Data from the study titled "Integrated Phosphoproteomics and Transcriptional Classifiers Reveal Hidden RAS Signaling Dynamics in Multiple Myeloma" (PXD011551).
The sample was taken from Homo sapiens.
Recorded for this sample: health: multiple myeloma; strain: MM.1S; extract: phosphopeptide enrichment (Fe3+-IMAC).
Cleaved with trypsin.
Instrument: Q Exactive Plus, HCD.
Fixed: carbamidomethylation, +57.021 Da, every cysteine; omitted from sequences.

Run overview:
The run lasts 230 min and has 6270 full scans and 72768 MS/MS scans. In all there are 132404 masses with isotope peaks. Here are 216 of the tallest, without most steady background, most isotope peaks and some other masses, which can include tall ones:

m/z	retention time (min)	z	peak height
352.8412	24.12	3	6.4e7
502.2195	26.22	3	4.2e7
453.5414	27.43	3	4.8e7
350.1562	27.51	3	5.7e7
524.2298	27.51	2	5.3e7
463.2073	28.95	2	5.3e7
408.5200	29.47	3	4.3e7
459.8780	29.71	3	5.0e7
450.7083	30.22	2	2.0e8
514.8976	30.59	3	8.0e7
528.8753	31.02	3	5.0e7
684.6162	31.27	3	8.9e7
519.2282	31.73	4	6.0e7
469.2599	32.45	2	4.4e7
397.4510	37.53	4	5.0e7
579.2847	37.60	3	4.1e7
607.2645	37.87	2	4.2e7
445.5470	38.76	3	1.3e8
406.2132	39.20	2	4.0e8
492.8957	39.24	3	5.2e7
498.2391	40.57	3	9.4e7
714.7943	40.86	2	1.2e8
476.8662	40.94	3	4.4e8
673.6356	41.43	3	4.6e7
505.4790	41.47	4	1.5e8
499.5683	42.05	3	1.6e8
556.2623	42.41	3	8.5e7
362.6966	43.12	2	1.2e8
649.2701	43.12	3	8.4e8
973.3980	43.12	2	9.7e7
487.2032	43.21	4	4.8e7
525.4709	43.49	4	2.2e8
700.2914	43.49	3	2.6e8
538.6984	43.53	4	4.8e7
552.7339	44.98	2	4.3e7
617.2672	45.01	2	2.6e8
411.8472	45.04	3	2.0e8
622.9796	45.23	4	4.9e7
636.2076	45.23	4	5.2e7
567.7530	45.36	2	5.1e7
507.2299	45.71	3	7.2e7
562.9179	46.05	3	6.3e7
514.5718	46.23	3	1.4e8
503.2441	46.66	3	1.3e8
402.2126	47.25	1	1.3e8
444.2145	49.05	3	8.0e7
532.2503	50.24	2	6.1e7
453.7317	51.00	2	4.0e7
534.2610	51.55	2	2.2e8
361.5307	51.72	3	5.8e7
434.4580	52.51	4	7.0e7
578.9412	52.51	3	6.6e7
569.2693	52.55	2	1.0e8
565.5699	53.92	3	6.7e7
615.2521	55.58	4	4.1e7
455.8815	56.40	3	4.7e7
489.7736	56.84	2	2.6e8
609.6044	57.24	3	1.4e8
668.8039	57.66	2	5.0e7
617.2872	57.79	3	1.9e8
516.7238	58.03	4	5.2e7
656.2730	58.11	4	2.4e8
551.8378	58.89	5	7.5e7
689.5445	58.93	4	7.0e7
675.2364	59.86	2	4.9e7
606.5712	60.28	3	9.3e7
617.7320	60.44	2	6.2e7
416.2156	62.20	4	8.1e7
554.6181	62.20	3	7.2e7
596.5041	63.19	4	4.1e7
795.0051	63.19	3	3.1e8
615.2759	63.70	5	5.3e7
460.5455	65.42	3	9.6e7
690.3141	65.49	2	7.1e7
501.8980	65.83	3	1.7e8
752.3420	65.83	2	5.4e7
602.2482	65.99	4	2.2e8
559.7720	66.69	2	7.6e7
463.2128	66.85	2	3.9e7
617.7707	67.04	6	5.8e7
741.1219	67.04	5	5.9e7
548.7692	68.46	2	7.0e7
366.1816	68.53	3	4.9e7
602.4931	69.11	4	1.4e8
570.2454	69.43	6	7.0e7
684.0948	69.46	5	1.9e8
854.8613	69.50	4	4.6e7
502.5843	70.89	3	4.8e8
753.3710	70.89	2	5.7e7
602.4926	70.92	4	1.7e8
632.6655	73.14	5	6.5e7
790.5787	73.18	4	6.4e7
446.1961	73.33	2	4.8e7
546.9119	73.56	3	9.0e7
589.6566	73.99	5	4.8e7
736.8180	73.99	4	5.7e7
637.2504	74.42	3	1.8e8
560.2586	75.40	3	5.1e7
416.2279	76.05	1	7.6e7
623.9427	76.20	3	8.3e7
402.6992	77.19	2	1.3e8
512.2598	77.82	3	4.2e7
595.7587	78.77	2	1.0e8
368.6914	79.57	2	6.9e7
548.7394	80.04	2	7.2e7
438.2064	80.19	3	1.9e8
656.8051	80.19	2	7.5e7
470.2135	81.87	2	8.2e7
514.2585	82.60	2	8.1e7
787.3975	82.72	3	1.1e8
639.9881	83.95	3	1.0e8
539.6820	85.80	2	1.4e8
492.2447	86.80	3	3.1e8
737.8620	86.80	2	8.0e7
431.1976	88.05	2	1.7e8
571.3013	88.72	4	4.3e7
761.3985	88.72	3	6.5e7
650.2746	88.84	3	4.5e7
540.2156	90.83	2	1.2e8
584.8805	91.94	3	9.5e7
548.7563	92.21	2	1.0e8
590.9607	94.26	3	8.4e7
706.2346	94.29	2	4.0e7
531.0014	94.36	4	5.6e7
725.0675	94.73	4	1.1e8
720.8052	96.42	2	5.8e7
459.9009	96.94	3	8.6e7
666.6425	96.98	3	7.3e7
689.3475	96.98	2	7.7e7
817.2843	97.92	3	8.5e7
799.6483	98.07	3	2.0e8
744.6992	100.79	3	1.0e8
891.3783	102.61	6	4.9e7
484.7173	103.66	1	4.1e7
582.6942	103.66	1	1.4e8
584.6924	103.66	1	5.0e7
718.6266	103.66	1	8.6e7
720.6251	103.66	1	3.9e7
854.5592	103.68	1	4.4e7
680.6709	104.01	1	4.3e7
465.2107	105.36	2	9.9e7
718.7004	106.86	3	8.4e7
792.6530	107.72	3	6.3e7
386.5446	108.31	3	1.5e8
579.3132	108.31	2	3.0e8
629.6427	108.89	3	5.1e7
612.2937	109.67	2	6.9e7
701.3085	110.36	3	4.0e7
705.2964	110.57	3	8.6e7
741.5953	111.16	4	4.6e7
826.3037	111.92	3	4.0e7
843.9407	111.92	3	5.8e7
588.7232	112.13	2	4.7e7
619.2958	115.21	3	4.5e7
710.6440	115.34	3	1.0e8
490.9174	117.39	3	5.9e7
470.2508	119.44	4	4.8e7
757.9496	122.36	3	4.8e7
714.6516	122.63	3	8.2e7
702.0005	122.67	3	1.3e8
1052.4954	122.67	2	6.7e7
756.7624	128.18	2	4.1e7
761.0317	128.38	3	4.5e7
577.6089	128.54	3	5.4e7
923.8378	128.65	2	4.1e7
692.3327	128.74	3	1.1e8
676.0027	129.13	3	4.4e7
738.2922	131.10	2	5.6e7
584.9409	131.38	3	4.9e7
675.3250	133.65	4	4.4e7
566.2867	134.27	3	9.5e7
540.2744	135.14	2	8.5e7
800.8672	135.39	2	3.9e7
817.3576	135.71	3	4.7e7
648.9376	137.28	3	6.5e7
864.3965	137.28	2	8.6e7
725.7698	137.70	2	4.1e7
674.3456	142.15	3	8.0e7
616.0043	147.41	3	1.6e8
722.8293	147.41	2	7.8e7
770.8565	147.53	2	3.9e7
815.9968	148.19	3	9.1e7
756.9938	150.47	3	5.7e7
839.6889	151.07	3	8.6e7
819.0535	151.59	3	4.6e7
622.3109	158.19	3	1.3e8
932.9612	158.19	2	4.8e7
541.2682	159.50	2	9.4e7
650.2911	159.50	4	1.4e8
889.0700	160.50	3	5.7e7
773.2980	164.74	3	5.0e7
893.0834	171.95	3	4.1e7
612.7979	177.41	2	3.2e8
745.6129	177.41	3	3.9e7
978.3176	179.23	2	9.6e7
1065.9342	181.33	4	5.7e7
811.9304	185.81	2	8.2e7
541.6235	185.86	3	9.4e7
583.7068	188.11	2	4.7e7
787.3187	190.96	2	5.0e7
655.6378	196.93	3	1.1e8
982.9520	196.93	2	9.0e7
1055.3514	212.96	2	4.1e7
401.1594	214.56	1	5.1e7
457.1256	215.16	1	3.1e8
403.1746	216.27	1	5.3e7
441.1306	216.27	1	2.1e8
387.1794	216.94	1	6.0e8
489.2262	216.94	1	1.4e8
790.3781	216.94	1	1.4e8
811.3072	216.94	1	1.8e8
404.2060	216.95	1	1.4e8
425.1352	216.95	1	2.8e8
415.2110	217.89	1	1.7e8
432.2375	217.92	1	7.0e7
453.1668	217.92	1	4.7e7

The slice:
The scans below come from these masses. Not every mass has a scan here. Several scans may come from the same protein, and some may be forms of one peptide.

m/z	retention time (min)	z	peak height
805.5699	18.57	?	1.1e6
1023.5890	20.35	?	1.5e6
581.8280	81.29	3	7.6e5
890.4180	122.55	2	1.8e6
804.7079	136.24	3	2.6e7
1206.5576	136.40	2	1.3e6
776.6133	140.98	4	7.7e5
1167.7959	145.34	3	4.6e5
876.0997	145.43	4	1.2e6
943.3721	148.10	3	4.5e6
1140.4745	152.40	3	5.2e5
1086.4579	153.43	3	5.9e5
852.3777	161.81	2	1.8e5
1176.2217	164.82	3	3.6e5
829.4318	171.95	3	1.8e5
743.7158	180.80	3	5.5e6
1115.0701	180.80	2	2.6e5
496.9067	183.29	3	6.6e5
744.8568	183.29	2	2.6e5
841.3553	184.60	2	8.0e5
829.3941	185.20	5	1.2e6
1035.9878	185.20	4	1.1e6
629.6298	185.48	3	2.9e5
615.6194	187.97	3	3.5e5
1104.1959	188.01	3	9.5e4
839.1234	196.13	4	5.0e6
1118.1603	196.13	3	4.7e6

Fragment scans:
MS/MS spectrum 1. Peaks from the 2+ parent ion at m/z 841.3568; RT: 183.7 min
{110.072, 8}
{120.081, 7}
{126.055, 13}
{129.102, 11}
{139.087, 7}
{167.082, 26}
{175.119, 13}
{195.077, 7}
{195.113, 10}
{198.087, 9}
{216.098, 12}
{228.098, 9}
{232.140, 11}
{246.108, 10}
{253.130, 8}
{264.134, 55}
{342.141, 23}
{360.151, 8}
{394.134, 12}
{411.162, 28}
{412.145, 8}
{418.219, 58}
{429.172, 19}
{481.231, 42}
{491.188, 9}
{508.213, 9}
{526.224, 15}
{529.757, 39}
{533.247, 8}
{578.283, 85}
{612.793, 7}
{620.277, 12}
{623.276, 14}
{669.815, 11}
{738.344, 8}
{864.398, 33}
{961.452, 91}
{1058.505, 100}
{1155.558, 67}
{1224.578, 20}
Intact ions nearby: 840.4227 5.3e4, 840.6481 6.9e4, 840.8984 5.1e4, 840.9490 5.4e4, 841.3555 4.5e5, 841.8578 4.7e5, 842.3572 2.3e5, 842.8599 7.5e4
Peak labels: y1 +R 175.119, y2 +G 232.140, y3 +W 418.219, y4 +D 533.247, y5 +S 620.277, y7 +PF 864.398, y8 +P 961.452, y8²⁺ 481.231, y9 +P 1058.505, y9²⁺ 529.757, y10 +P 1155.558, y10²⁺ 578.283, b3 +SGT 246.108, b4 +N 360.151, y11-H3PO4 1224.578, y11-H3PO4²⁺ 612.793, y12-H3PO4²⁺ 669.815, b3-H2O 228.098, b4-H2O 342.141, b5-H3PO4 429.172, b6-H3PO4 526.224, b7-H3PO4 623.276, internal PP 195.113, internal TN-H2O 198.087, internal TN 216.098, Imm-F 120.081
Top hit: SGTNS(ph)PPPPFSDWGR - 0.99
Protein: F-box only protein 4 (FBXO4, Q9UKT5)

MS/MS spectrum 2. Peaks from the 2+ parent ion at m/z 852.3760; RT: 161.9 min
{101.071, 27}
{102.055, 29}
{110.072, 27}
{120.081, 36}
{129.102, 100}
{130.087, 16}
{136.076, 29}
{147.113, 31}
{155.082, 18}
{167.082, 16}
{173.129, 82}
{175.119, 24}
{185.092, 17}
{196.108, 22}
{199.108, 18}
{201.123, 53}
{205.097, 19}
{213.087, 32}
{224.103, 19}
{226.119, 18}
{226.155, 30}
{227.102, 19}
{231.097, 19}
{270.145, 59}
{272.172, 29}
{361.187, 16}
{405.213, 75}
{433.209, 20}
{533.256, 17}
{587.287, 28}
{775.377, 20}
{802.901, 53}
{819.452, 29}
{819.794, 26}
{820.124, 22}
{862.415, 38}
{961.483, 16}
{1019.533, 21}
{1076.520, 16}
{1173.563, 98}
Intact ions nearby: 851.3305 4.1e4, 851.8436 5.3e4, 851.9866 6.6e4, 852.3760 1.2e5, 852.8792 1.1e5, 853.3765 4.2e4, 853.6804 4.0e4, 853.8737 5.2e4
Peak labels: y1 +K 147.113, y4 +EQE 533.256, y6 +LE 775.377, y7 +S 862.415, y8 +V 961.483, y9 +D 1076.520, y10 +P 1173.563, y10²⁺ 587.287, b2 +TV 201.123, y1-H2O 129.102, y1-NH3 130.087, b3-H3PO4 270.145, b4-H3PO4 433.209, a2 173.129, internal PD-CO 185.092, internal PD 213.087, Imm-Q 101.071, Imm-E 102.055, Imm-Y 136.076
Top hit: TVS(ph)YPDVSLEEQEK - 0.98
Protein: Ski-like protein (SKIL, P12757)

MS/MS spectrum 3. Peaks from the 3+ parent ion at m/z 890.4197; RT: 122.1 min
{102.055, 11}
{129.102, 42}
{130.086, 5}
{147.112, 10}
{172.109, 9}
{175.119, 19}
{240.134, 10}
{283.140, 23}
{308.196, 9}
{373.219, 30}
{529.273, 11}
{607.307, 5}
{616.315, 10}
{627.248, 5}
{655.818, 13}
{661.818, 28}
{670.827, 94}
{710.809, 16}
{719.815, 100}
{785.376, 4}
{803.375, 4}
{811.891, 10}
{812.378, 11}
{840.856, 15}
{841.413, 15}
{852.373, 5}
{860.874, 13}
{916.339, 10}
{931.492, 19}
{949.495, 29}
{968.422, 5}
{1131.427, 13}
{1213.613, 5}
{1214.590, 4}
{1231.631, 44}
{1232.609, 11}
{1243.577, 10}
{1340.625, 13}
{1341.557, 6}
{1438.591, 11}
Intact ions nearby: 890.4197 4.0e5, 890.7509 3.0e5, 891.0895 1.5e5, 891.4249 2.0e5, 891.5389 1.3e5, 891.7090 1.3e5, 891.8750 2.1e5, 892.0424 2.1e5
Peak labels: y1 +R 175.119, y3 +PT 373.219, y5 +SS(ph) 627.248, y8 +SSD 916.339, y10 +SQ 1131.427, y12 +PL 1341.557, y13²⁺ +P 719.815, y16²⁺ +PGQ 860.874, b8 949.495, b11 +PGQ 1231.631, b11²⁺ 616.315, y5-H3PO4 529.273, y12-H3PO4 1243.577, y13-H3PO4 1340.625, y13-H3PO4²⁺ 670.827, y13-H2O²⁺ 710.809, y16-H3PO4²⁺ 811.891, y16-NH3²⁺ 852.373, b2-H2O 240.134, b8-H2O 931.492, b11-H2O 1213.613, b11-NH3 1214.590, b11-H2O²⁺ 607.307, a1 102.055, internal PGQ 283.140, internal PPL 308.196
Top hit: EKTGKEYIPGQPPLSQSSDSS(ph)PTR - 0.70 or EKTGKEYIPGQPPLSQSSDS(ph)SPTR - 0.20
The site of the modification is ambiguous.
Protein: Bifunctional glutamate/proline--tRNA ligase (EPRS1, P07814)

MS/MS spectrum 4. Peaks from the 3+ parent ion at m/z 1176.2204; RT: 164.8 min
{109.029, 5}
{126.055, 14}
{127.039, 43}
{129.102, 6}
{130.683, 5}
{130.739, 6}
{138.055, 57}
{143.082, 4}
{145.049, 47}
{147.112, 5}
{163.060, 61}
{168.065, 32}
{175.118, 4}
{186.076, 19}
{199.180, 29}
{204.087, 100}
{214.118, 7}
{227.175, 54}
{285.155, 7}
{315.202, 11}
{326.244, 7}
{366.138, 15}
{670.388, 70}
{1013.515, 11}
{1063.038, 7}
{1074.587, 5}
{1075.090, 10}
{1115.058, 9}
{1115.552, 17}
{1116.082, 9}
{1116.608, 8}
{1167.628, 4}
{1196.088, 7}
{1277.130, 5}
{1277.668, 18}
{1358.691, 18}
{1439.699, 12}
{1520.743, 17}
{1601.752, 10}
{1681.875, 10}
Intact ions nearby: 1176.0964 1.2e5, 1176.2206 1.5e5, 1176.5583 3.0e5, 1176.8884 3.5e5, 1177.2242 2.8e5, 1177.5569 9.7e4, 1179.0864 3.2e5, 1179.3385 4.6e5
Peak labels: y1 +R 175.118, y6 670.388, b2 +II 227.175, b3 +V 326.244, a2 199.180, oxonium HexNAc fragment 138.055, oxonium HexNAc-2H2O 168.065, oxonium HexNAc-H2O 186.076, oxonium HexNAc 204.087, oxonium HexHexNAc 366.138, Y0²⁺ 1074.587, Y2²⁺ 1277.668, Y3²⁺ 1358.691, Y4²⁺ 1439.699, Y5²⁺ 1520.743, Y0²⁺ iso1 1075.090
Top hit: IIVPLNNREN(HexNAc2Hex6)ISDPTSPLR - 0.90
Protein: Immunoglobulin J chain (JCHAIN, P01591)

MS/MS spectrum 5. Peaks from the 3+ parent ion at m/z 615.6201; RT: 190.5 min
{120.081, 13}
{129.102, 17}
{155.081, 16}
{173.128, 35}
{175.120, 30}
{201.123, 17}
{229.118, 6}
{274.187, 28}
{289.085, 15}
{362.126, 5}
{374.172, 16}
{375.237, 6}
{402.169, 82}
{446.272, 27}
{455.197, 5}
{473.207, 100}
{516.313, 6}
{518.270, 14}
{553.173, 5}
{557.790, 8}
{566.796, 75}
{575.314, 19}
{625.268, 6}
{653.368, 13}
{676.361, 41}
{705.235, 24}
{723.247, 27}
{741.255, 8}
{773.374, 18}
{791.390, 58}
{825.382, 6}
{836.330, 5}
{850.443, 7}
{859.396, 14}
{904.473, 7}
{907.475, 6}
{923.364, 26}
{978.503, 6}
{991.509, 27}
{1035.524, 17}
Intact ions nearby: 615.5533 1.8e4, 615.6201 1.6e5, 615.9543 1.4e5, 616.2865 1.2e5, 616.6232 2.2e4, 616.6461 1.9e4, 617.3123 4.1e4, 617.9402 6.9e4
Peak labels: y1 +R 175.120, y3 +SI 375.237, y4 +A 446.272, y5 +E 575.314, y6 +T 676.361, y7 +D 791.390, y8 +I 904.473, y9 +S 991.509, b5 553.173, b7 +TS 741.255, y7-H2O 773.374, b5-H3PO4 455.197, b7-H2O 723.247, b7-H2O²⁺ 362.126, b8-H2O 836.330, b9-H2O 923.364
Top hit: RGS(ph)GDTSISIDTEASIR - 0.85 or RGSGDT(ph)SISIDTEASIR - 0.10
The site of the modification is ambiguous.
Protein: Leucine-rich repeat flightless-interacting protein 1 (LRRFIP1, Q32MZ4)

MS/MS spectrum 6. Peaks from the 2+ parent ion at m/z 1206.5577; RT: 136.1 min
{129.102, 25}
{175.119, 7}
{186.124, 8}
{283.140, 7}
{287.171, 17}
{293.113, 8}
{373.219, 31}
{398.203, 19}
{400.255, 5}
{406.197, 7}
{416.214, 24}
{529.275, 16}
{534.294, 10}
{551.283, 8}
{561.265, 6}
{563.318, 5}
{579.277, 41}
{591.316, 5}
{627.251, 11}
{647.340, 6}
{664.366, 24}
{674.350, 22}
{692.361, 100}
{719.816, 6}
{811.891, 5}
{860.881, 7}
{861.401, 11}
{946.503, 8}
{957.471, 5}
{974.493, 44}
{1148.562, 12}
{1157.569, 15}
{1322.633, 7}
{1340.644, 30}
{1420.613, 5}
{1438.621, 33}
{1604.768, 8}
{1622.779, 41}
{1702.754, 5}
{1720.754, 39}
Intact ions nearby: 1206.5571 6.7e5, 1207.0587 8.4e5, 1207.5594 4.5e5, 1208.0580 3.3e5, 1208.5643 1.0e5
Peak labels: y1 +R 175.119, y3 +PT 373.219, y5 +SS(ph) 627.251, y13 1438.621, y13²⁺ 719.816, y16 +PGQ 1720.754, y16²⁺ 860.881, b3 +TGK 287.171, b4 +E 416.214, b5 +Y 579.277, b6 +I 692.361, b9 +PGQ 974.493, y5-H3PO4 529.275, y13-H3PO4 1340.644, y13-H2O 1420.613, y16-H3PO4 1622.779, y16-H2O 1702.754, y16-H3PO4²⁺ 811.891, b4-H2O 398.203, b5-H2O 561.265, b6-H2O 674.350, b9-NH3 957.471, a5 551.283, a6 664.366, a9 946.503, parent-H3PO4²⁺ 1157.569, internal GK 186.124, internal PGQ 283.140, internal EY 293.113, internal EYI 406.197, internal KEYI 534.294
Top hit: TGKEYIPGQPPLSQSSDSS(ph)PTR - 0.70 or TGKEYIPGQPPLSQSSDS(ph)SPTR - 0.20
The site of the modification is ambiguous.
Protein: Bifunctional glutamate/proline--tRNA ligase (EPRS1, P07814)

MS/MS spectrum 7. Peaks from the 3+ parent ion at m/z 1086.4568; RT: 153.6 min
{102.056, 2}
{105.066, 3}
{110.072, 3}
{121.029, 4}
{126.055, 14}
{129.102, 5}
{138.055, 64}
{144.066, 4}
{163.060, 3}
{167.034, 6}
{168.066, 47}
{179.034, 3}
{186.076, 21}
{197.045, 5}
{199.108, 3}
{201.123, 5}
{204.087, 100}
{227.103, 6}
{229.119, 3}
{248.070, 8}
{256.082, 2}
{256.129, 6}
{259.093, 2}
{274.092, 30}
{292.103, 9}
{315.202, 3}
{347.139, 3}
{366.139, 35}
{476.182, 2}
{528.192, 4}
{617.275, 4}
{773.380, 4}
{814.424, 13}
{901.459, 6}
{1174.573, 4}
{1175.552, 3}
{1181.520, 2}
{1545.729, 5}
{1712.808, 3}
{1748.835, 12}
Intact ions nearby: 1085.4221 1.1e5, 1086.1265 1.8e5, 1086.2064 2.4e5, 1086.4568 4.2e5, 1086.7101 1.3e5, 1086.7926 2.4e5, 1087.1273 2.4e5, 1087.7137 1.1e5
Peak labels: y7 814.424, y8 +S 901.459, y10 +CL 1174.573, oxonium HexNAc fragment 138.055, oxonium HexNAc fragment 144.066, oxonium HexNAc-2H2O 168.066, oxonium HexNAc-H2O 186.076, oxonium HexNAc 204.087, oxonium NeuAc-H2O 274.092, oxonium NeuAc 292.103, oxonium HexHexNAc 366.139, oxonium Hex2HexNAc 528.192, Y0²⁺ 773.380, Y0 1545.729, Y1 1748.835, internal TV 201.123
Top hit: N(HexNAc3Hex5NeuAc1)GTVCLSPPCTLAR via the M+1 peak - 0.90
Protein: CD48 antigen (CD48, P09326)

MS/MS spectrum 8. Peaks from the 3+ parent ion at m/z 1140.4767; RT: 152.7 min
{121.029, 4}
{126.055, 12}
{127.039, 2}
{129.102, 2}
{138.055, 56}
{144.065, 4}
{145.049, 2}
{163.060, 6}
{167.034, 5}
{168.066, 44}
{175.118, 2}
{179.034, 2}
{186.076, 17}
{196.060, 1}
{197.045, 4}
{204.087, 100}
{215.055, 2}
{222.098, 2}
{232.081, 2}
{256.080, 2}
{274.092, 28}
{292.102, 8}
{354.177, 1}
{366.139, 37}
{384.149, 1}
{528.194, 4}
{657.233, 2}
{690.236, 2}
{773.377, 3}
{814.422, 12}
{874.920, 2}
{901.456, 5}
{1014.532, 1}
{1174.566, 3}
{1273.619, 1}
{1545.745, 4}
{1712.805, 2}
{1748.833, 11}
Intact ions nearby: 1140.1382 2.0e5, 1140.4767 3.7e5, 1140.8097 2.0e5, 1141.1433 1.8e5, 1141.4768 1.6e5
Peak labels: y1 +R 175.118, y7 814.422, y8 +S 901.456, y9 +L 1014.532, y10 +C 1174.566, y11 +V 1273.619, b4-H2O 354.177, oxonium HexNAc fragment 138.055, oxonium HexNAc fragment 144.065, oxonium HexNAc-2H2O 168.066, oxonium HexNAc-H2O 186.076, oxonium HexNAc 204.087, oxonium NeuAc-H2O 274.092, oxonium NeuAc 292.102, oxonium HexHexNAc 366.139, oxonium Hex2HexNAc 528.194, oxonium HexHexNAcNeuAc 657.233, Y0²⁺ 773.377, Y1²⁺ 874.920, Y0 1545.745, Y1 1748.833
Top hit: N(HexNAc3Hex6NeuAc1)GTVCLSPPCTLAR via the M+1 peak - 0.90
Protein: CD48 antigen (CD48, P09326)

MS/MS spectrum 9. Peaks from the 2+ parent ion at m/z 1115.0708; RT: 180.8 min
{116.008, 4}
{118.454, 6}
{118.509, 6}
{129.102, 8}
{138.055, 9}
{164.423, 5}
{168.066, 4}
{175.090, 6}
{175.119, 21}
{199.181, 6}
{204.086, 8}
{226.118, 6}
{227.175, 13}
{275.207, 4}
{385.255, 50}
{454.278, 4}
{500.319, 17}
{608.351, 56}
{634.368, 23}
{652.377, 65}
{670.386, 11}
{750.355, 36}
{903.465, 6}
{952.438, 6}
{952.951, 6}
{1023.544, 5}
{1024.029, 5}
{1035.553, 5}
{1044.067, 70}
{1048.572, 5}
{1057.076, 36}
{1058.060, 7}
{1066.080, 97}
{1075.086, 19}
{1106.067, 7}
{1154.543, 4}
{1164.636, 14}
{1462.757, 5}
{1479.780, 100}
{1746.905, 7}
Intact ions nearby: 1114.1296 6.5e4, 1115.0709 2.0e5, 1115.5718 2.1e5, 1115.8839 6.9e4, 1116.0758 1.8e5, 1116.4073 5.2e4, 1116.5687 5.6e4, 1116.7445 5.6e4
Peak labels: y1 +R 175.119, y3 +PL 385.255, y6 +PTS(ph) 750.355, b2 +II 227.175, b10 1164.636, b13 +ISD 1479.780, y4-H3PO4 454.278, y6-H3PO4 652.377, y16-H3PO4²⁺ 903.465, b13-NH3 1462.757, b16-H3PO4 1746.905, a2 199.181, parent-H3PO4²⁺ 1066.080, parent-H2O²⁺ 1106.067
Top hit: IIVPLNN(deam)RENISDPTS(ph)PLR - 0.60 or IIVPLNNREN(deam)ISDPTS(ph)PLR - 0.20 or IIVPLN(deam)NRENISDPTS(ph)PLR - 0.05
Protein: Immunoglobulin J chain (JCHAIN, P01591)

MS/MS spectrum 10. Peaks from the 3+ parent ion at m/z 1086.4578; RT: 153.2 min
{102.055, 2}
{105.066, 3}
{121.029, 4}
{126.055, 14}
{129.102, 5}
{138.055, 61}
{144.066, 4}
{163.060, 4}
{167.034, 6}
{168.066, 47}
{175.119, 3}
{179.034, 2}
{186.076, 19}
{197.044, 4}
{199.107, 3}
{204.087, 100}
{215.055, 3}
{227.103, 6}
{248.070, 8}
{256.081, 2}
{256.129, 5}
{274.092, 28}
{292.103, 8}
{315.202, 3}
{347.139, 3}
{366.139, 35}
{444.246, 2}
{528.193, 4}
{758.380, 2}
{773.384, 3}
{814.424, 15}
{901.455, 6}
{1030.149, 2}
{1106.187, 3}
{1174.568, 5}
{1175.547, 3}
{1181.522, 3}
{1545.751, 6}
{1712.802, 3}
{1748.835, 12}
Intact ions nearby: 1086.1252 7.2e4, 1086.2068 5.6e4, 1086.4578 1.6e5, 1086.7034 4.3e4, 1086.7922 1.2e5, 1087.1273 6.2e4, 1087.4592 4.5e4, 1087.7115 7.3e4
Peak labels: y1 +R 175.119, y7 814.424, y8 +S 901.455, y10 +CL 1174.568, oxonium HexNAc fragment 138.055, oxonium HexNAc fragment 144.066, oxonium HexNAc-2H2O 168.066, oxonium HexNAc-H2O 186.076, oxonium HexNAc 204.087, oxonium NeuAc-H2O 274.092, oxonium NeuAc 292.103, oxonium HexHexNAc 366.139, oxonium Hex2HexNAc 528.193, Y0²⁺ 773.384, Y0 1545.751, Y1 1748.835
Top hit: N(HexNAc3Hex5NeuAc1)GTVCLSPPCTLAR via the M+1 peak - 0.90
Protein: CD48 antigen (CD48, P09326)

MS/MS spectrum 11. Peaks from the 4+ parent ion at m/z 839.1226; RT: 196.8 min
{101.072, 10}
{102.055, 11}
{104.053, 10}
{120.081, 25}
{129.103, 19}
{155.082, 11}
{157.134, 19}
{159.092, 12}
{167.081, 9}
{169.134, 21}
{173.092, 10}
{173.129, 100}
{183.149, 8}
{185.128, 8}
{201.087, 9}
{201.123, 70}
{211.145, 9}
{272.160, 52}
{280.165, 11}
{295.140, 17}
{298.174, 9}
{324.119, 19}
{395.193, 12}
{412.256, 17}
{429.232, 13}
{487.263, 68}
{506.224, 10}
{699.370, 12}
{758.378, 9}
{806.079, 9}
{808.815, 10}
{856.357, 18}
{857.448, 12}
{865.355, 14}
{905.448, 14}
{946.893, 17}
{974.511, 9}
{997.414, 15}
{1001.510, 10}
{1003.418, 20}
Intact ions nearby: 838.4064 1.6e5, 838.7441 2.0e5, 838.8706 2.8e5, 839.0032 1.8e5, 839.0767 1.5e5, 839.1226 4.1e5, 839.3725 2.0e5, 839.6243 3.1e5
Peak labels: y5 487.263, y8 +STT(ph) 856.357, y9 +F 1003.418, b2 +TV 201.123, b3 +A 272.160, y8-H3PO4 758.378, y9-H3PO4 905.448, a2 173.129, internal PG 155.082, internal AI-CO 157.134, internal LP-CO 183.149, internal AI 185.128, internal LP 211.145, Imm-Q 101.072, Imm-F 120.081
Top hit: TVAISDAAQLPHDYCTT(ph)PGGTLFSTT(ph)PGGTR via the M+1 peak - 0.20 or TVAISDAAQLPHDYCTT(ph)PGGTLFS(ph)TTPGGTR via the M+1 peak - 0.10 or TVAISDAAQLPHDYCT(ph)TPGGTLFSTT(ph)PGGTR via the M+1 peak - 0.05 or another sequence or form - 0.65
The site of the modification is ambiguous.
Protein: Eukaryotic translation initiation factor 4E-binding protein 2 (EIF4EBP2, Q13542), if the peptide is right

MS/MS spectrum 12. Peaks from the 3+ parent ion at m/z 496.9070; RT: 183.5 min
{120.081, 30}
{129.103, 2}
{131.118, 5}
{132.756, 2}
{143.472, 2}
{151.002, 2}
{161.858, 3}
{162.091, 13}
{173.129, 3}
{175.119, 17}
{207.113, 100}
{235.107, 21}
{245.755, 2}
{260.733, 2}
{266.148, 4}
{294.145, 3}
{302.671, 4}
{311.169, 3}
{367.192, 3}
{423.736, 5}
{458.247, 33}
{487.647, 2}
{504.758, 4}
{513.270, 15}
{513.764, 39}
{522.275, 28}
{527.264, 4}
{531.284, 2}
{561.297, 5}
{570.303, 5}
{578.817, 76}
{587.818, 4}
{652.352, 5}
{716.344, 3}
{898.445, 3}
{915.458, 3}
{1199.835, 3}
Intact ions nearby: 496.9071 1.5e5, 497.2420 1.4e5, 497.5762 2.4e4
Peak labels: y1 +R 175.119, y4²⁺ +CLR 302.671, y5²⁺ +E 367.192, y6²⁺ +L 423.736, b2 +SF 235.107, y5-NH3 716.344, y8-H3PO4²⁺ 522.275, y9-H3PO4²⁺ 578.817, y10-H3PO4²⁺ 652.352, a2 207.113, Imm-F 120.081
Top hit: SFLQS(ph)LECLRR - 0.99
Protein: Uncharacterized protein C11orf96 (C11orf96, Q7Z7L8)

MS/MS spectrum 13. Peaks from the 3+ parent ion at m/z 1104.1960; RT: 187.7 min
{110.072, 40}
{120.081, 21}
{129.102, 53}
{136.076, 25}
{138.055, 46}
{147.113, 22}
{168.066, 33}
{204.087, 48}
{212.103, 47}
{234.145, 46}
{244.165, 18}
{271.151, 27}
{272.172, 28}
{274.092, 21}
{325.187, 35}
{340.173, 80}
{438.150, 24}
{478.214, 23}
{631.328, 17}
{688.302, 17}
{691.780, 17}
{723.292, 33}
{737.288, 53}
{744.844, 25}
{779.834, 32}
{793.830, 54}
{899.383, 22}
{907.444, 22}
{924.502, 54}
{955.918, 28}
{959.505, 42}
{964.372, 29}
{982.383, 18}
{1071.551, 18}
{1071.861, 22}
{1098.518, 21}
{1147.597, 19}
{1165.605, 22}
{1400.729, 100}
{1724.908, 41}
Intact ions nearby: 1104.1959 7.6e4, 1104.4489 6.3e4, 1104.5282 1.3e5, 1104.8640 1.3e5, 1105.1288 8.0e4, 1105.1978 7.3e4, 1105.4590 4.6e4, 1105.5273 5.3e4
Peak labels: y1 +K 147.113, y2 +S 234.145, y4 +ED 478.214, y9 959.505, y14 1400.729, y17 +PNI 1724.908, b2 +RN 271.151, b3 +S(ph) 438.150, b8 982.383, b12²⁺ 737.288, b13²⁺ +L 793.830, b15²⁺ +PN 899.383, b16²⁺ +I 955.918, y1-H2O 129.102, b3-H3PO4 340.173, b8-H2O 964.372, b12-H3PO4²⁺ 688.302, b13-H3PO4²⁺ 744.844, parent-NH3³⁺ 1098.518, internal PN 212.103, internal LPN 325.187, Imm-H 110.072
Top hit: RNS(ph)PM(ox)AQTPPCHLPNIPGVTSPGTLIEDSK - 0.90
Protein: Eukaryotic translation initiation factor 4E-binding protein 2 (EIF4EBP2, Q13542)

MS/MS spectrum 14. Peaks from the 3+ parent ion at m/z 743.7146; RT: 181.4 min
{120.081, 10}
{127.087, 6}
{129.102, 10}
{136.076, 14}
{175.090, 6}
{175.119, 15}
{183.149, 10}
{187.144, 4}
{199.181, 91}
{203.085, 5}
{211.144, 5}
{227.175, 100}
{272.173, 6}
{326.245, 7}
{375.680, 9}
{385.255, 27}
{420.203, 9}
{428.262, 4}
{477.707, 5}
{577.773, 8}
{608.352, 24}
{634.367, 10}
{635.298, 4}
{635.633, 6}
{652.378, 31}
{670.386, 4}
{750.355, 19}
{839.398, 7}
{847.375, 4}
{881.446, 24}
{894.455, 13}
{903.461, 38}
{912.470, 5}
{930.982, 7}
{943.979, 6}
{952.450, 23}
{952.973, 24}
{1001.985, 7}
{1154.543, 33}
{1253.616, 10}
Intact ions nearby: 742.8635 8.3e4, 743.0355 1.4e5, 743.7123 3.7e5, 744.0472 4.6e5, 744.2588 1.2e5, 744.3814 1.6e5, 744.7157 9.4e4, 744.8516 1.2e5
Peak labels: y1 +R 175.119, y3 +PL 385.255, y6 +PT(ph)S 750.355, y6²⁺ 375.680, y14²⁺ 847.375, y16²⁺ +PL 952.450, y16³⁺ 635.298, y17²⁺ +V 1001.985, b2 +II 227.175, b3 +V 326.245, y6-H3PO4 652.378, y16-H3PO4²⁺ 903.461, a2 199.181, internal PL-CO 183.149, internal PL 211.144, y16³⁺ iso1 635.633
Top hit: IIVPLNN(deam)RENISDPT(ph)SPLR - 0.25 or IIVPLNNREN(deam)ISDPT(ph)SPLR - 0.20 or IIVPLN(deam)NRENISDPT(ph)SPLR - 0.10 or another sequence or form - 0.45
Protein: Immunoglobulin J chain (JCHAIN, P01591), if the peptide is right

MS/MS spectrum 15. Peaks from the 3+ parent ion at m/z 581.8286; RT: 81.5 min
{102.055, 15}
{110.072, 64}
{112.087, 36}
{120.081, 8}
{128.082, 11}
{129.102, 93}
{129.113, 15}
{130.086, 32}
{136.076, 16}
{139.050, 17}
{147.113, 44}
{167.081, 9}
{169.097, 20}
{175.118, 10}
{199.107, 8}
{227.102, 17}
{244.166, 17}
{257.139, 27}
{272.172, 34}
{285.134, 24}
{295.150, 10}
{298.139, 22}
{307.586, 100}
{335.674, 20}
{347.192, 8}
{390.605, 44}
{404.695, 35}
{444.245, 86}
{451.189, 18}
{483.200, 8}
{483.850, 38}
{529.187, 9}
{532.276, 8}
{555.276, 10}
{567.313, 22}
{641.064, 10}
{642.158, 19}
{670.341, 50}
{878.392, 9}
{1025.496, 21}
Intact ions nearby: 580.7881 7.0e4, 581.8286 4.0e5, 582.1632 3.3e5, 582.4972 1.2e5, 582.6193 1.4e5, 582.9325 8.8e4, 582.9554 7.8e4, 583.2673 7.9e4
Peak labels: none
Top hit: no confident match

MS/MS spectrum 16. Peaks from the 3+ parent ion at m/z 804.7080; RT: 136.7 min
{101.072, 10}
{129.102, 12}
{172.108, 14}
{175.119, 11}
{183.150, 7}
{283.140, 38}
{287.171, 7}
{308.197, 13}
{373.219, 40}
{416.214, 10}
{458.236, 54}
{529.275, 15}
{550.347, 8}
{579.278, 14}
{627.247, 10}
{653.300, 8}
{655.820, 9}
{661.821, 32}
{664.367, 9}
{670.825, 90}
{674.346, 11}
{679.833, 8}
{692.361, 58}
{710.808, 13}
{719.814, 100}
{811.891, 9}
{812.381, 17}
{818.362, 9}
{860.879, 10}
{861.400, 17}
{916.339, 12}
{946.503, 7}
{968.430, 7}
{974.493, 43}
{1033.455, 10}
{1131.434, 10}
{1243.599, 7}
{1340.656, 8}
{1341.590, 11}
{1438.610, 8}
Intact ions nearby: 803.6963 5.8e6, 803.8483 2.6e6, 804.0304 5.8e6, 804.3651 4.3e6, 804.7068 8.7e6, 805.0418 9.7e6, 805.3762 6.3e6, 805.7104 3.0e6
Peak labels: y1 +R 175.119, y3 +PT 373.219, y5 +SS(ph) 627.247, y8 +SSD 916.339, y10 +SQ 1131.434, y13 +PPL 1438.610, y13²⁺ 719.814, y16²⁺ +PGQ 860.879, b3 +TGK 287.171, b4 +E 416.214, b5 +Y 579.278, b6 +I 692.361, b9 +PGQ 974.493, y5-H3PO4 529.275, y8-H3PO4 818.362, y10-H3PO4 1033.455, y12-H3PO4 1243.599, y13-H3PO4²⁺ 670.825, y13-H2O²⁺ 710.808, y16-H3PO4²⁺ 811.891, b6-H2O 674.346, a6 664.367, a9 946.503, internal PGQ 283.140, internal PPL 308.197, Imm-Q 101.072
Top hit: TGKEYIPGQPPLSQSSDSS(ph)PTR - 0.75 or TGKEYIPGQPPLSQSSDS(ph)SPTR - 0.20
The site of the modification is ambiguous.
Protein: Bifunctional glutamate/proline--tRNA ligase (EPRS1, P07814)

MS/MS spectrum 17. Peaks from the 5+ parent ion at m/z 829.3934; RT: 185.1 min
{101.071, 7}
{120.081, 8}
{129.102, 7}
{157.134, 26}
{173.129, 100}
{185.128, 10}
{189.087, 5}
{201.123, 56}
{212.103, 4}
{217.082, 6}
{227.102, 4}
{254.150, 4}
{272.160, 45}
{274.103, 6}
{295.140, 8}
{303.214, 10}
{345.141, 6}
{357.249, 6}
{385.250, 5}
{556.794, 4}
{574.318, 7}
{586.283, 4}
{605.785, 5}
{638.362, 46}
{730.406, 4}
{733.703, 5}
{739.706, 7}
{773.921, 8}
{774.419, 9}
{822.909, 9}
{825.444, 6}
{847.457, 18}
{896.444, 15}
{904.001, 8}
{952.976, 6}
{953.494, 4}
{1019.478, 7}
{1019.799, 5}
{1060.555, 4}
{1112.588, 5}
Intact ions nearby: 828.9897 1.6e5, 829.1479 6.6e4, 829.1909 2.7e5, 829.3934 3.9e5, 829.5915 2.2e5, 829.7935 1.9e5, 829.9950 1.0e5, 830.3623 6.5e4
Peak labels: y2 +RK 303.214, y11²⁺ 638.362, y14²⁺ +STT(ph) 822.909, y15²⁺ +F 896.444, y20³⁺ 739.706, b2 +TV 201.123, b3 +A 272.160, y1-H2O 129.102, y13-H3PO4²⁺ 730.406, y14-H3PO4²⁺ 773.921, y15-H3PO4²⁺ 847.457, y16-H3PO4²⁺ 904.001, b3-H2O 254.150, b10-NH3 953.494, b20-H3PO4²⁺ 1019.478, a2 173.129, internal AI-CO 157.134, internal AI 185.128, internal ST 189.087, internal PGG 212.103, internal SDA 274.103, internal SDAA 345.141, Imm-Q 101.071, Imm-F 120.081, y14-H3PO4²⁺ iso1 774.419
Top hit: TVAISDAAQLPHDYCTT(ph)PGGTLFSTT(ph)PGGTRIIYDRK via the M+2 peak - 0.30 or TVAISDAAQLPHDY(ph)CTTPGGTLFSTT(ph)PGGTRIIYDRK via the M+2 peak - 0.15 or TVAISDAAQLPHDYCT(ph)TPGGTLFSTT(ph)PGGTRIIYDRK via the M+2 peak - 0.10 or TVAISDAAQLPHDYCTT(ph)PGGTLFST(ph)TPGGTRIIYDRK via the M+2 peak - 0.10 or another sequence or form - 0.35
The site of the modification is ambiguous.
Protein: Eukaryotic translation initiation factor 4E-binding protein 2 (EIF4EBP2, Q13542), if the peptide is right

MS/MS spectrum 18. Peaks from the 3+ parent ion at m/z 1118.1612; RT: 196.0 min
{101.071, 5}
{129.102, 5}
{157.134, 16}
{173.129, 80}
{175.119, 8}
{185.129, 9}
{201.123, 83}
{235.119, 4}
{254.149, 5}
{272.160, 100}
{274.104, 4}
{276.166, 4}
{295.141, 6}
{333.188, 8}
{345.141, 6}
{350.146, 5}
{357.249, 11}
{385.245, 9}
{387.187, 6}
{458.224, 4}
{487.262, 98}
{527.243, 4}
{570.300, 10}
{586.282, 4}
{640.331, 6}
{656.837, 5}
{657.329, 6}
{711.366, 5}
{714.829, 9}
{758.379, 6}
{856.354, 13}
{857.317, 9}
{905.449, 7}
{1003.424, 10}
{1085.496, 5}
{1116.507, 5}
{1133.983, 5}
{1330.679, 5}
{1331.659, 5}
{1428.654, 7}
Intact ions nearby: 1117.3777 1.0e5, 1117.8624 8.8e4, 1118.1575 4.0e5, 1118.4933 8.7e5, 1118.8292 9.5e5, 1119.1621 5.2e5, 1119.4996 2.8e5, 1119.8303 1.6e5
Peak labels: y1 +R 175.119, y2 +T 276.166, y3 +G 333.188, y5 +PG 487.262, y8 +STT(ph) 856.354, y9 +F 1003.424, y10 +L 1116.507, y14 1428.654, y14²⁺ 714.829, b2 +TV 201.123, b3 +A 272.160, b4 +I 385.245, y6-H3PO4 570.300, y8-H3PO4 758.379, y9-H3PO4 905.449, y14-H3PO4 1330.679, b3-H2O 254.149, b7-H2O 640.331, b8-H2O 711.366, a2 173.129, a4 357.249, parent-H3PO4³⁺ 1085.496, internal AI-CO 157.134, internal AI 185.129, internal PH 235.119, internal SDA 274.104, internal SDAA 345.141, internal PHD 350.146, internal AISD 387.187, Imm-Q 101.071
Top hit: TVAISDAAQLPHDYCTT(ph)PGGTLFSTT(ph)PGGTR - 0.40 or TVAISDAAQLPHDY(ph)CTTPGGTLFSTT(ph)PGGTR - 0.15 or TVAIS(ph)DAAQLPHDYCTTPGGTLFSTT(ph)PGGTR - 0.15 or TVAISDAAQLPHDYCT(ph)TPGGTLFSTT(ph)PGGTR - 0.10 or another sequence or form - 0.20
The site of the modification is ambiguous.
Protein: Eukaryotic translation initiation factor 4E-binding protein 2 (EIF4EBP2, Q13542), if the peptide is right

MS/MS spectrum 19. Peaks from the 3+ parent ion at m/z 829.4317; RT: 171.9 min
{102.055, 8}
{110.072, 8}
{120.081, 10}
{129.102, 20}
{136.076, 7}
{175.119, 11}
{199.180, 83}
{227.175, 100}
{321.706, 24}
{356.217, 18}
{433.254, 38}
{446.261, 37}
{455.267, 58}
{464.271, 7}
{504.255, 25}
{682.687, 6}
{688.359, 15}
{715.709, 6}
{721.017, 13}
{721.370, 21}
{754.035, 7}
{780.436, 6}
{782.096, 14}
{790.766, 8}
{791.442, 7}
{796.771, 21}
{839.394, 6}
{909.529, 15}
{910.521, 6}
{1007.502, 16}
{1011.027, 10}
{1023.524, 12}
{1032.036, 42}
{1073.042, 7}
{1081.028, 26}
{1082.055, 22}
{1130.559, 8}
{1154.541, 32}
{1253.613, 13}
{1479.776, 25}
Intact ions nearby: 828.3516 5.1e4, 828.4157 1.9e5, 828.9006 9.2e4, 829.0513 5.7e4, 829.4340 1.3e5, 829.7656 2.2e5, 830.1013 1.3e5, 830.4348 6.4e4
Peak labels: y1 +R 175.119, y5²⁺ 321.706, y8 +PTS(ph) 1007.502, y8²⁺ 504.255, y18²⁺ 1081.028, y18³⁺ 721.017, y19²⁺ +V 1130.559, b2 +II 227.175, b13 1479.776, y6-H3PO4²⁺ 356.217, y8-H3PO4 909.529, y8-H3PO4²⁺ 455.267, y18-H3PO4²⁺ 1032.036, a2 199.180, parent-H3PO4³⁺ 796.771, Imm-E 102.055
Top hit: IIVPLNN(deam)RENISDPTS(ph)PLRTR - 0.60 or IIVPLN(deam)NRENISDPTS(ph)PLRTR - 0.20 or IIVPLNNREN(deam)ISDPTS(ph)PLRTR - 0.10
Protein: Immunoglobulin J chain (JCHAIN, P01591)

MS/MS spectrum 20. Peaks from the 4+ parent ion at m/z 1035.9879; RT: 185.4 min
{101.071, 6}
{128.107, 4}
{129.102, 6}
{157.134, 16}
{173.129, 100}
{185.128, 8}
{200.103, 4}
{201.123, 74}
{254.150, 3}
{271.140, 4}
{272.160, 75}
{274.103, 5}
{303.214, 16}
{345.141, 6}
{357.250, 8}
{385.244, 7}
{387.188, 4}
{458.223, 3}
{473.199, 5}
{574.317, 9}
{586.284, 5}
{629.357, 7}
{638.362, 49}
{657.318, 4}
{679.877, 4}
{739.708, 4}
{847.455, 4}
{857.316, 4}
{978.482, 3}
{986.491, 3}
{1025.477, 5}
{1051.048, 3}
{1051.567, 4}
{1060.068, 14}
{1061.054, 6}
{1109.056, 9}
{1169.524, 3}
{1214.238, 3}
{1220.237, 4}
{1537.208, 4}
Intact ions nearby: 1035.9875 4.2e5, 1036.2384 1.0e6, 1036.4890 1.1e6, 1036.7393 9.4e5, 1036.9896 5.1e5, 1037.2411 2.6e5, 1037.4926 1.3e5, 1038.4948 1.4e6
Peak labels: y2 +RK 303.214, y11²⁺ 638.362, y20²⁺ 1109.056, y20³⁺ 739.708, b2 +TV 201.123, b3 +A 272.160, b4 +I 385.244, y1-H2O 129.102, y11-H2O²⁺ 629.357, y12-H3PO4²⁺ 679.877, y15-H3PO4²⁺ 847.455, y20-H3PO4²⁺ 1060.068, y27-H3PO4²⁺ 1537.208, b3-H2O 254.150, a2 173.129, a4 357.250, internal AI-CO 157.134, internal AI 185.128, internal AQ 200.103, internal AAQ 271.140, internal SDA 274.103, internal SDAA 345.141, internal AISD 387.188, Imm-Q 101.071
Top hit: TVAISDAAQLPHDYCTT(ph)PGGTLFSTT(ph)PGGTRIIYDRK - 0.40 or TVAIS(ph)DAAQLPHDYCTTPGGTLFSTT(ph)PGGTRIIYDRK - 0.15 or TVAISDAAQLPHDY(ph)CTTPGGTLFSTT(ph)PGGTRIIYDRK - 0.10 or TVAISDAAQLPHDYCTT(ph)PGGTLFS(ph)TTPGGTRIIYDRK - 0.05 or another sequence or form - 0.30
The site of the modification is ambiguous.
Protein: Eukaryotic translation initiation factor 4E-binding protein 2 (EIF4EBP2, Q13542), if the peptide is right

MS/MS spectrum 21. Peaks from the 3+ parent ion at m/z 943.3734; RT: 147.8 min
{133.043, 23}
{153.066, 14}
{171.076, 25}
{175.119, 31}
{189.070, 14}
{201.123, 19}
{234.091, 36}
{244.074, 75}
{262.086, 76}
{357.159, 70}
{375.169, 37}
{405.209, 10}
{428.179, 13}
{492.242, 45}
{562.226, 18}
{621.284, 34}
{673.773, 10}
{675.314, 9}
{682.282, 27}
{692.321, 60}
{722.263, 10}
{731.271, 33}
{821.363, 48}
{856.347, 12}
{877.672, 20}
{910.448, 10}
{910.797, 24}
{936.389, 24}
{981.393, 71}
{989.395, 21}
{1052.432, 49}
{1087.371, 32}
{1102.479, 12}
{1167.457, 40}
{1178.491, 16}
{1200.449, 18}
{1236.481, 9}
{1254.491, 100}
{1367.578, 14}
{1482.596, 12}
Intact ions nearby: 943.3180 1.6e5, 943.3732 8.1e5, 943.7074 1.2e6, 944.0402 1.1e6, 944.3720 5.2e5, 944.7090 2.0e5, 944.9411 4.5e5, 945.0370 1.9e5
Peak labels: y1 +R 175.119, y3 +TE 405.209, y4 +S 492.242, y5 +E 621.284, y6 +A 692.321, y7 +E 821.363, y8 +C 981.393, y9 +A 1052.432, y10 +D 1167.457, y11 +S 1254.491, y12 +I 1367.578, y13 +D 1482.596, y22³⁺ 856.347, b2 +CT 262.086, b3 +L 375.169, b12²⁺ 731.271, y11-H2O 1236.481, y21-H3PO4²⁺ 1178.491, b2-H2O 244.074, b3-H2O 357.159, b8-H3PO4 936.389, b10-H2O 1200.449, b12-H3PO4²⁺ 682.282, b12-H2O²⁺ 722.263, a1 133.043, a2 234.091, internal IS 201.123, internal PSQD 428.179
Top hit: CTLPEHES(ph)PSQDISDACEAESTER - 0.95
Protein: Leucine-rich repeat flightless-interacting protein 1 (LRRFIP1, Q32MZ4)

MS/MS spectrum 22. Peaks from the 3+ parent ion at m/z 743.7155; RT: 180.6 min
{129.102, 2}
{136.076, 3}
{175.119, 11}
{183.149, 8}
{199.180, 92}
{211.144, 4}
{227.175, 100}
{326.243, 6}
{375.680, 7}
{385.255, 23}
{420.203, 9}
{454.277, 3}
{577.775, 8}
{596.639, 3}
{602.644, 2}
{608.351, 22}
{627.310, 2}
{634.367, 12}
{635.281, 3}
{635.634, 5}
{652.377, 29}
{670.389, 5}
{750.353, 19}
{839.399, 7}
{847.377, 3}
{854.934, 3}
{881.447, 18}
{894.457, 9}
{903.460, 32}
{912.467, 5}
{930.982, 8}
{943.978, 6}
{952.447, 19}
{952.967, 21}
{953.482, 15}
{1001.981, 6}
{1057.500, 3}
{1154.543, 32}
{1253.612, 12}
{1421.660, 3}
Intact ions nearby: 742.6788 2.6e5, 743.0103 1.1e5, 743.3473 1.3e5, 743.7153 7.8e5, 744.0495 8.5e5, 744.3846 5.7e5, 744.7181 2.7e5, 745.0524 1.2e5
Peak labels: y1 +R 175.119, y3 +PL 385.255, y6 +PTS(ph) 750.353, y6²⁺ 375.680, y14²⁺ 847.377, y16²⁺ +PL 952.447, y17²⁺ +V 1001.981, b2 +II 227.175, b3 +V 326.243, y4-H3PO4 454.277, y6-H3PO4 652.377, y15-H3PO4²⁺ 854.934, y16-H3PO4²⁺ 903.460, a2 199.180, internal PL-CO 183.149, internal PL 211.144
Top hit: IIVPLNN(deam)RENISDPTS(ph)PLR - 0.35 or IIVPLNNREN(deam)ISDPTS(ph)PLR - 0.30 or IIVPLN(deam)NRENISDPTS(ph)PLR - 0.15 or another sequence or form - 0.20
Protein: Immunoglobulin J chain (JCHAIN, P01591), if the peptide is right

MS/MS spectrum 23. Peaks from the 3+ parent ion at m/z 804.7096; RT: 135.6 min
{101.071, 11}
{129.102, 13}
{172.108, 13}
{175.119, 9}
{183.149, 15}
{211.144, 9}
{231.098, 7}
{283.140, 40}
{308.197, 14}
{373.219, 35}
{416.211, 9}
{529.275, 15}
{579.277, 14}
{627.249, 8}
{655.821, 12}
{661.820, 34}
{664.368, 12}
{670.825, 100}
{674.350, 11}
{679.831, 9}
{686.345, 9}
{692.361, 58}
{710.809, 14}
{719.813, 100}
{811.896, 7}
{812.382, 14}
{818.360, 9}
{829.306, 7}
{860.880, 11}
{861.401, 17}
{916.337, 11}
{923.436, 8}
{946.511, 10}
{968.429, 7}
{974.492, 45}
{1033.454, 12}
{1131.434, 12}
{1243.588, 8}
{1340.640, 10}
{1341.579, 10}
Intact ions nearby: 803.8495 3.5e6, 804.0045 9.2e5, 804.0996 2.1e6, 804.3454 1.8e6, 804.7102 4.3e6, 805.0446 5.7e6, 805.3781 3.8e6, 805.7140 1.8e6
Peak labels: y1 +R 175.119, y3 +PT 373.219, y5 +SS(ph) 627.249, y7 +SD 829.306, y8 +S 916.337, y10 +SQ 1131.434, y12 +PL 1341.579, y13²⁺ +P 719.813, y16²⁺ +PGQ 860.880, b4 416.211, b5 +Y 579.277, b6 +I 692.361, b9 +PGQ 974.492, y5-H3PO4 529.275, y8-H3PO4 818.360, y10-H3PO4 1033.454, y12-H3PO4 1243.588, y13-H3PO4 1340.640, y13-H3PO4²⁺ 670.825, y13-H2O²⁺ 710.809, y16-H3PO4²⁺ 811.896, b6-H2O 674.350, a6 664.368, internal IP-CO 183.149, internal IP 211.144, internal PGQ 283.140, internal PPL 308.197, Imm-Q 101.071
Top hit: TGKEYIPGQPPLSQSSDSS(ph)PTR - 0.75 or TGKEYIPGQPPLSQSSDS(ph)SPTR - 0.20
The site of the modification is ambiguous.
Protein: Bifunctional glutamate/proline--tRNA ligase (EPRS1, P07814)

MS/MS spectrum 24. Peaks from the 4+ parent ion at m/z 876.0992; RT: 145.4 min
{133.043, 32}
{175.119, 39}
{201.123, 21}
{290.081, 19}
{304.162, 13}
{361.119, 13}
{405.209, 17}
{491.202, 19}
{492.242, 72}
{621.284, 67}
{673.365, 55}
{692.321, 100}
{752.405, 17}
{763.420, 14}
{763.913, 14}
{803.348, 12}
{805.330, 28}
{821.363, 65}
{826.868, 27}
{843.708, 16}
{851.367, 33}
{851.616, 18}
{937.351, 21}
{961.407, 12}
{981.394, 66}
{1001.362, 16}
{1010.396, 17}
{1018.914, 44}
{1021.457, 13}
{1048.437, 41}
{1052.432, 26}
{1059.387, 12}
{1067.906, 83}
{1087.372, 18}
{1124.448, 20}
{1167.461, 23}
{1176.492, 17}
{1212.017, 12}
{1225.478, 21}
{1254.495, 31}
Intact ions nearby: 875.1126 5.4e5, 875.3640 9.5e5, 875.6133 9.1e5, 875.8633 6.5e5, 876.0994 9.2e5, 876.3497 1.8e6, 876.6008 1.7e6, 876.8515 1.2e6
Relative to scan 21, the neutral mass is about 673.27 Da heavier. Shared peaks include scan 21's y4, y5, y6, y7, y8, y9, y10 and y11. Shifted by that mass, divided by the ion's charge: that scan's b3 to 1048.437 (b9 here), b12²⁺ to 1067.906 (b18²⁺ here).
Peak labels: y1 +R 175.119, y2 +E 304.162, y3 +T 405.209, y4 +S 492.242, y5 +E 621.284, y6 +A 692.321, y7 +E 821.363, y8 +C 981.394, y8²⁺ 491.202, y9 +A 1052.432, y10 +D 1167.461, y11 +S 1254.495, b9 1048.437, b17²⁺ 1010.396, b18²⁺ +D 1067.906, b19²⁺ +I 1124.448, b21²⁺ +SD 1225.478, b24³⁺ +ACE 937.351, y7-H2O 803.348, b14-H3PO4²⁺ 805.330, b17-H3PO4²⁺ 961.407, b18-H3PO4²⁺ 1018.914, b18-NH3²⁺ 1059.387, b21-H3PO4²⁺ 1176.492, b22-H3PO4²⁺ 1212.017, internal IS 201.123, internal CE 290.081, internal ACE 361.119, Imm-C(cam) 133.043
Top hit: SEDADRCTLPEHES(ph)PSQDISDACEAESTER - 0.98
Protein: Leucine-rich repeat flightless-interacting protein 1 (LRRFIP1, Q32MZ4)

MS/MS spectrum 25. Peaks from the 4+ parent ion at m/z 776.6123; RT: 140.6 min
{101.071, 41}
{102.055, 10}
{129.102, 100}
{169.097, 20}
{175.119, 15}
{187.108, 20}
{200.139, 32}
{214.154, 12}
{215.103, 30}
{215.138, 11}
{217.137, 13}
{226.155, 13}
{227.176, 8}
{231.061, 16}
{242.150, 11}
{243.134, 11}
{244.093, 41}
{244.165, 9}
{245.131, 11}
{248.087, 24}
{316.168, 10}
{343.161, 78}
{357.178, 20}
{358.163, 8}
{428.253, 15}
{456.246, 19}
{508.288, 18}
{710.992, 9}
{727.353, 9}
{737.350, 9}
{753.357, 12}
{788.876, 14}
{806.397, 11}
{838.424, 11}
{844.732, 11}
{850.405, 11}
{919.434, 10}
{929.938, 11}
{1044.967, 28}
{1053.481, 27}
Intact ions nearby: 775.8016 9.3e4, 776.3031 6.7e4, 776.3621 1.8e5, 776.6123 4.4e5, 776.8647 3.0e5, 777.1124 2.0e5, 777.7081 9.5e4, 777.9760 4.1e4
Peak labels: y2 +ND 248.087, b2 +VD 215.103, b3 +Q 343.161, b4 +I 456.246, y2-NH3 231.061, y20-H3PO4²⁺ 1053.481, a2 187.108, a4 428.253, internal IMA 316.168, internal DQI 357.178, internal PAGGPK 508.288, Imm-Q 101.071
Top hit: VDQIIMAKPAGGPKPPS(ph)GKKDWDDDQND via the M+1 peak - 0.60 or another sequence or form - 0.40
Protein: T-complex protein 1 subunit theta (CCT8, P50990), if the peptide is right

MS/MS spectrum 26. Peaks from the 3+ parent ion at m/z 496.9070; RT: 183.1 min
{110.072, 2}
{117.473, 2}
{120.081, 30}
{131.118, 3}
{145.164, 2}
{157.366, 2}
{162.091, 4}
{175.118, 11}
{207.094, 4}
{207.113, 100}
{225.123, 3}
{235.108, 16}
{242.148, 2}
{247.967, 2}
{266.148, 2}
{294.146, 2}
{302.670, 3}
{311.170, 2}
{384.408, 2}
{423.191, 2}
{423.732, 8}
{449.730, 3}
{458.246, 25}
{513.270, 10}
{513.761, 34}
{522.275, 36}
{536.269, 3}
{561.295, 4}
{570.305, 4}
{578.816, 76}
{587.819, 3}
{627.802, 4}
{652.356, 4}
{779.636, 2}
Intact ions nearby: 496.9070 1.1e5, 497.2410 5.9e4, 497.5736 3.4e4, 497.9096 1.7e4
Same precursor as scan 12 and at about the same time. Shared peaks include that scan's b2, y1, y4²⁺ and y6²⁺.
Peak labels: y1 +R 175.118, y4²⁺ +CLR 302.670, y6²⁺ +LE 423.732, y9²⁺ +LQS(ph) 627.802, b2 +SF 235.108, y8-H3PO4²⁺ 522.275, y9-H3PO4²⁺ 578.816, a2 207.113, internal LQ 242.148, Imm-F 120.081
Top hit: SFLQS(ph)LECLRR - 0.99
Protein: Uncharacterized protein C11orf96 (C11orf96, Q7Z7L8)

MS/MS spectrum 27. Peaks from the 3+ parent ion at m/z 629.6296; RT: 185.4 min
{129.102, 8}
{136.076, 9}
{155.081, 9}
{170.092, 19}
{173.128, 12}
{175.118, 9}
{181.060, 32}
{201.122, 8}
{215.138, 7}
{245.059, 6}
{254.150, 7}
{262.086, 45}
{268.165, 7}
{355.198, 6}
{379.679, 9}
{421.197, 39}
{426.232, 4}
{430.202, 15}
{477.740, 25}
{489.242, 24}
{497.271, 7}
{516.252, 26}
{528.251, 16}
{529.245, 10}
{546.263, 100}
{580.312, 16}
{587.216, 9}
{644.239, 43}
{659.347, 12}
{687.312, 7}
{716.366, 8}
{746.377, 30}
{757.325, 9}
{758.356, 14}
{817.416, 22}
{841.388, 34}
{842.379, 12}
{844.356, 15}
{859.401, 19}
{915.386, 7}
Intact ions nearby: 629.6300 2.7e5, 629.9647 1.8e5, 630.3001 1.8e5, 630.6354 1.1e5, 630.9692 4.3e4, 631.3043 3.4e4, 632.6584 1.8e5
Peak labels: y1 +R 175.118, y5 587.216, y6 +G 644.239, y7 +L 757.325, y8 +S 844.356, y9 +A 915.386, b2 +NM(ox) 262.086, b5 +PGL 529.245, b7 +SA 687.312, b8 +A 758.356, b9 +T 859.401, y5-H3PO4 489.242, y6-H3PO4 546.263, y7-H3PO4 659.347, y8-H3PO4 746.377, y9-H3PO4 817.416, b2-NH3 245.059, b9-H2O 841.388, b9-NH3 842.379, internal PG 155.081, internal LS-CO 173.128, internal LS 201.122, internal TL 215.138, internal PGL 268.165, internal PGLS 355.198, internal PGLSA 426.232, internal PGLSAA 497.271
Top hit: NM(ox)PGLSAATLASLGGTSS(ph)R - 0.45 or NM(ox)PGLSAATLASLGGTS(ph)SR - 0.40 or NM(ox)PGLSAATLASLGGT(ph)SSR - 0.15
The site of the modification is ambiguous.
Protein: Leucine-rich repeat flightless-interacting protein 1 (LRRFIP1, Q32MZ4)

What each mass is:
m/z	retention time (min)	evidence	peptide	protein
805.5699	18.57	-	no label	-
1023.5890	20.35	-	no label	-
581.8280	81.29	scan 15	no label	-
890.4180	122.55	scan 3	EKTGKEYIPGQPPLSQSSDSS(ph)PTR (site uncertain)	EPRS1
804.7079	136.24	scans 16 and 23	TGKEYIPGQPPLSQSSDSS(ph)PTR (site uncertain)	EPRS1
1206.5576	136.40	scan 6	TGKEYIPGQPPLSQSSDSS(ph)PTR (site uncertain)	EPRS1
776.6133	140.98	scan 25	VDQIIMAKPAGGPKPPS(ph)GKKDWDDDQND via the M+1 peak (uncertain)	CCT8, if the peptide is right
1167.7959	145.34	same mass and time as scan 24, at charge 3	SEDADRCTLPEHES(ph)PSQDISDACEAESTER	LRRFIP1
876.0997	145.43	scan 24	SEDADRCTLPEHES(ph)PSQDISDACEAESTER	LRRFIP1
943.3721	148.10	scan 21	CTLPEHES(ph)PSQDISDACEAESTER	LRRFIP1
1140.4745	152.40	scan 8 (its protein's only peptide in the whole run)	N(HexNAc3Hex6NeuAc1)GTVCLSPPCTLAR via the M+1 peak	CD48 (rests on one peptide)
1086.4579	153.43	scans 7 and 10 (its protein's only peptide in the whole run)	N(HexNAc3Hex5NeuAc1)GTVCLSPPCTLAR via the M+1 peak	CD48 (rests on one peptide)
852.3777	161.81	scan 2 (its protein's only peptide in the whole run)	TVS(ph)YPDVSLEEQEK	SKIL (rests on one peptide)
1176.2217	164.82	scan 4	IIVPLNNREN(HexNAc2Hex6)ISDPTSPLR	JCHAIN
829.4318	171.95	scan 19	IIVPLNN(deam)RENISDPTS(ph)PLRTR (uncertain)	JCHAIN
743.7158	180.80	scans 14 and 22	IIVPLNN(deam)RENISDPTS(ph)PLR (only a guess)	JCHAIN, if the peptide is right
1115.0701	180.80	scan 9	IIVPLNN(deam)RENISDPTS(ph)PLR (uncertain)	JCHAIN
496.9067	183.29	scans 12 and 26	SFLQS(ph)LECLRR	C11orf96
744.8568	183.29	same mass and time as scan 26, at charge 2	SFLQS(ph)LECLRR	C11orf96
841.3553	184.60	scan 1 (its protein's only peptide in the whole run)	SGTNS(ph)PPPPFSDWGR	FBXO4 (rests on one peptide)
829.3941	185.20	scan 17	TVAISDAAQLPHDYCTT(ph)PGGTLFSTT(ph)PGGTRIIYDRK via the M+2 peak (only a guess)	EIF4EBP2, if the peptide is right
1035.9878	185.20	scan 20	TVAISDAAQLPHDYCTT(ph)PGGTLFSTT(ph)PGGTRIIYDRK (only a guess)	EIF4EBP2, if the peptide is right
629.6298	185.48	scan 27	NM(ox)PGLSAATLASLGGTSS(ph)R (site uncertain)	LRRFIP1
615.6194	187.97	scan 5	RGS(ph)GDTSISIDTEASIR (site uncertain)	LRRFIP1
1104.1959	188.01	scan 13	RNS(ph)PM(ox)AQTPPCHLPNIPGVTSPGTLIEDSK	EIF4EBP2
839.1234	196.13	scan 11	TVAISDAAQLPHDYCTT(ph)PGGTLFSTT(ph)PGGTR via the M+1 peak (only a guess)	EIF4EBP2, if the peptide is right
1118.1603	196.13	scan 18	TVAISDAAQLPHDYCTT(ph)PGGTLFSTT(ph)PGGTR (only a guess)	EIF4EBP2, if the peptide is right

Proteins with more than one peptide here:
- Scans 3, 6, 16 and 23: 2 peptides of Bifunctional glutamate/proline--tRNA ligase (EPRS1, P07814). These scans cover residues 866-889 of its 1512 residues.
- Scans 4, 9 and 19: 2 peptides of Immunoglobulin J chain (JCHAIN, P01591). These scans cover residues 62-82 of its 159 residues. Scans 14 and 22 may belong here too.
- Scans 5, 21, 24 and 27: 4 peptides of Leucine-rich repeat flightless-interacting protein 1 (LRRFIP1, Q32MZ4). These scans cover residues 99-134 and 720-749 of its 808 residues.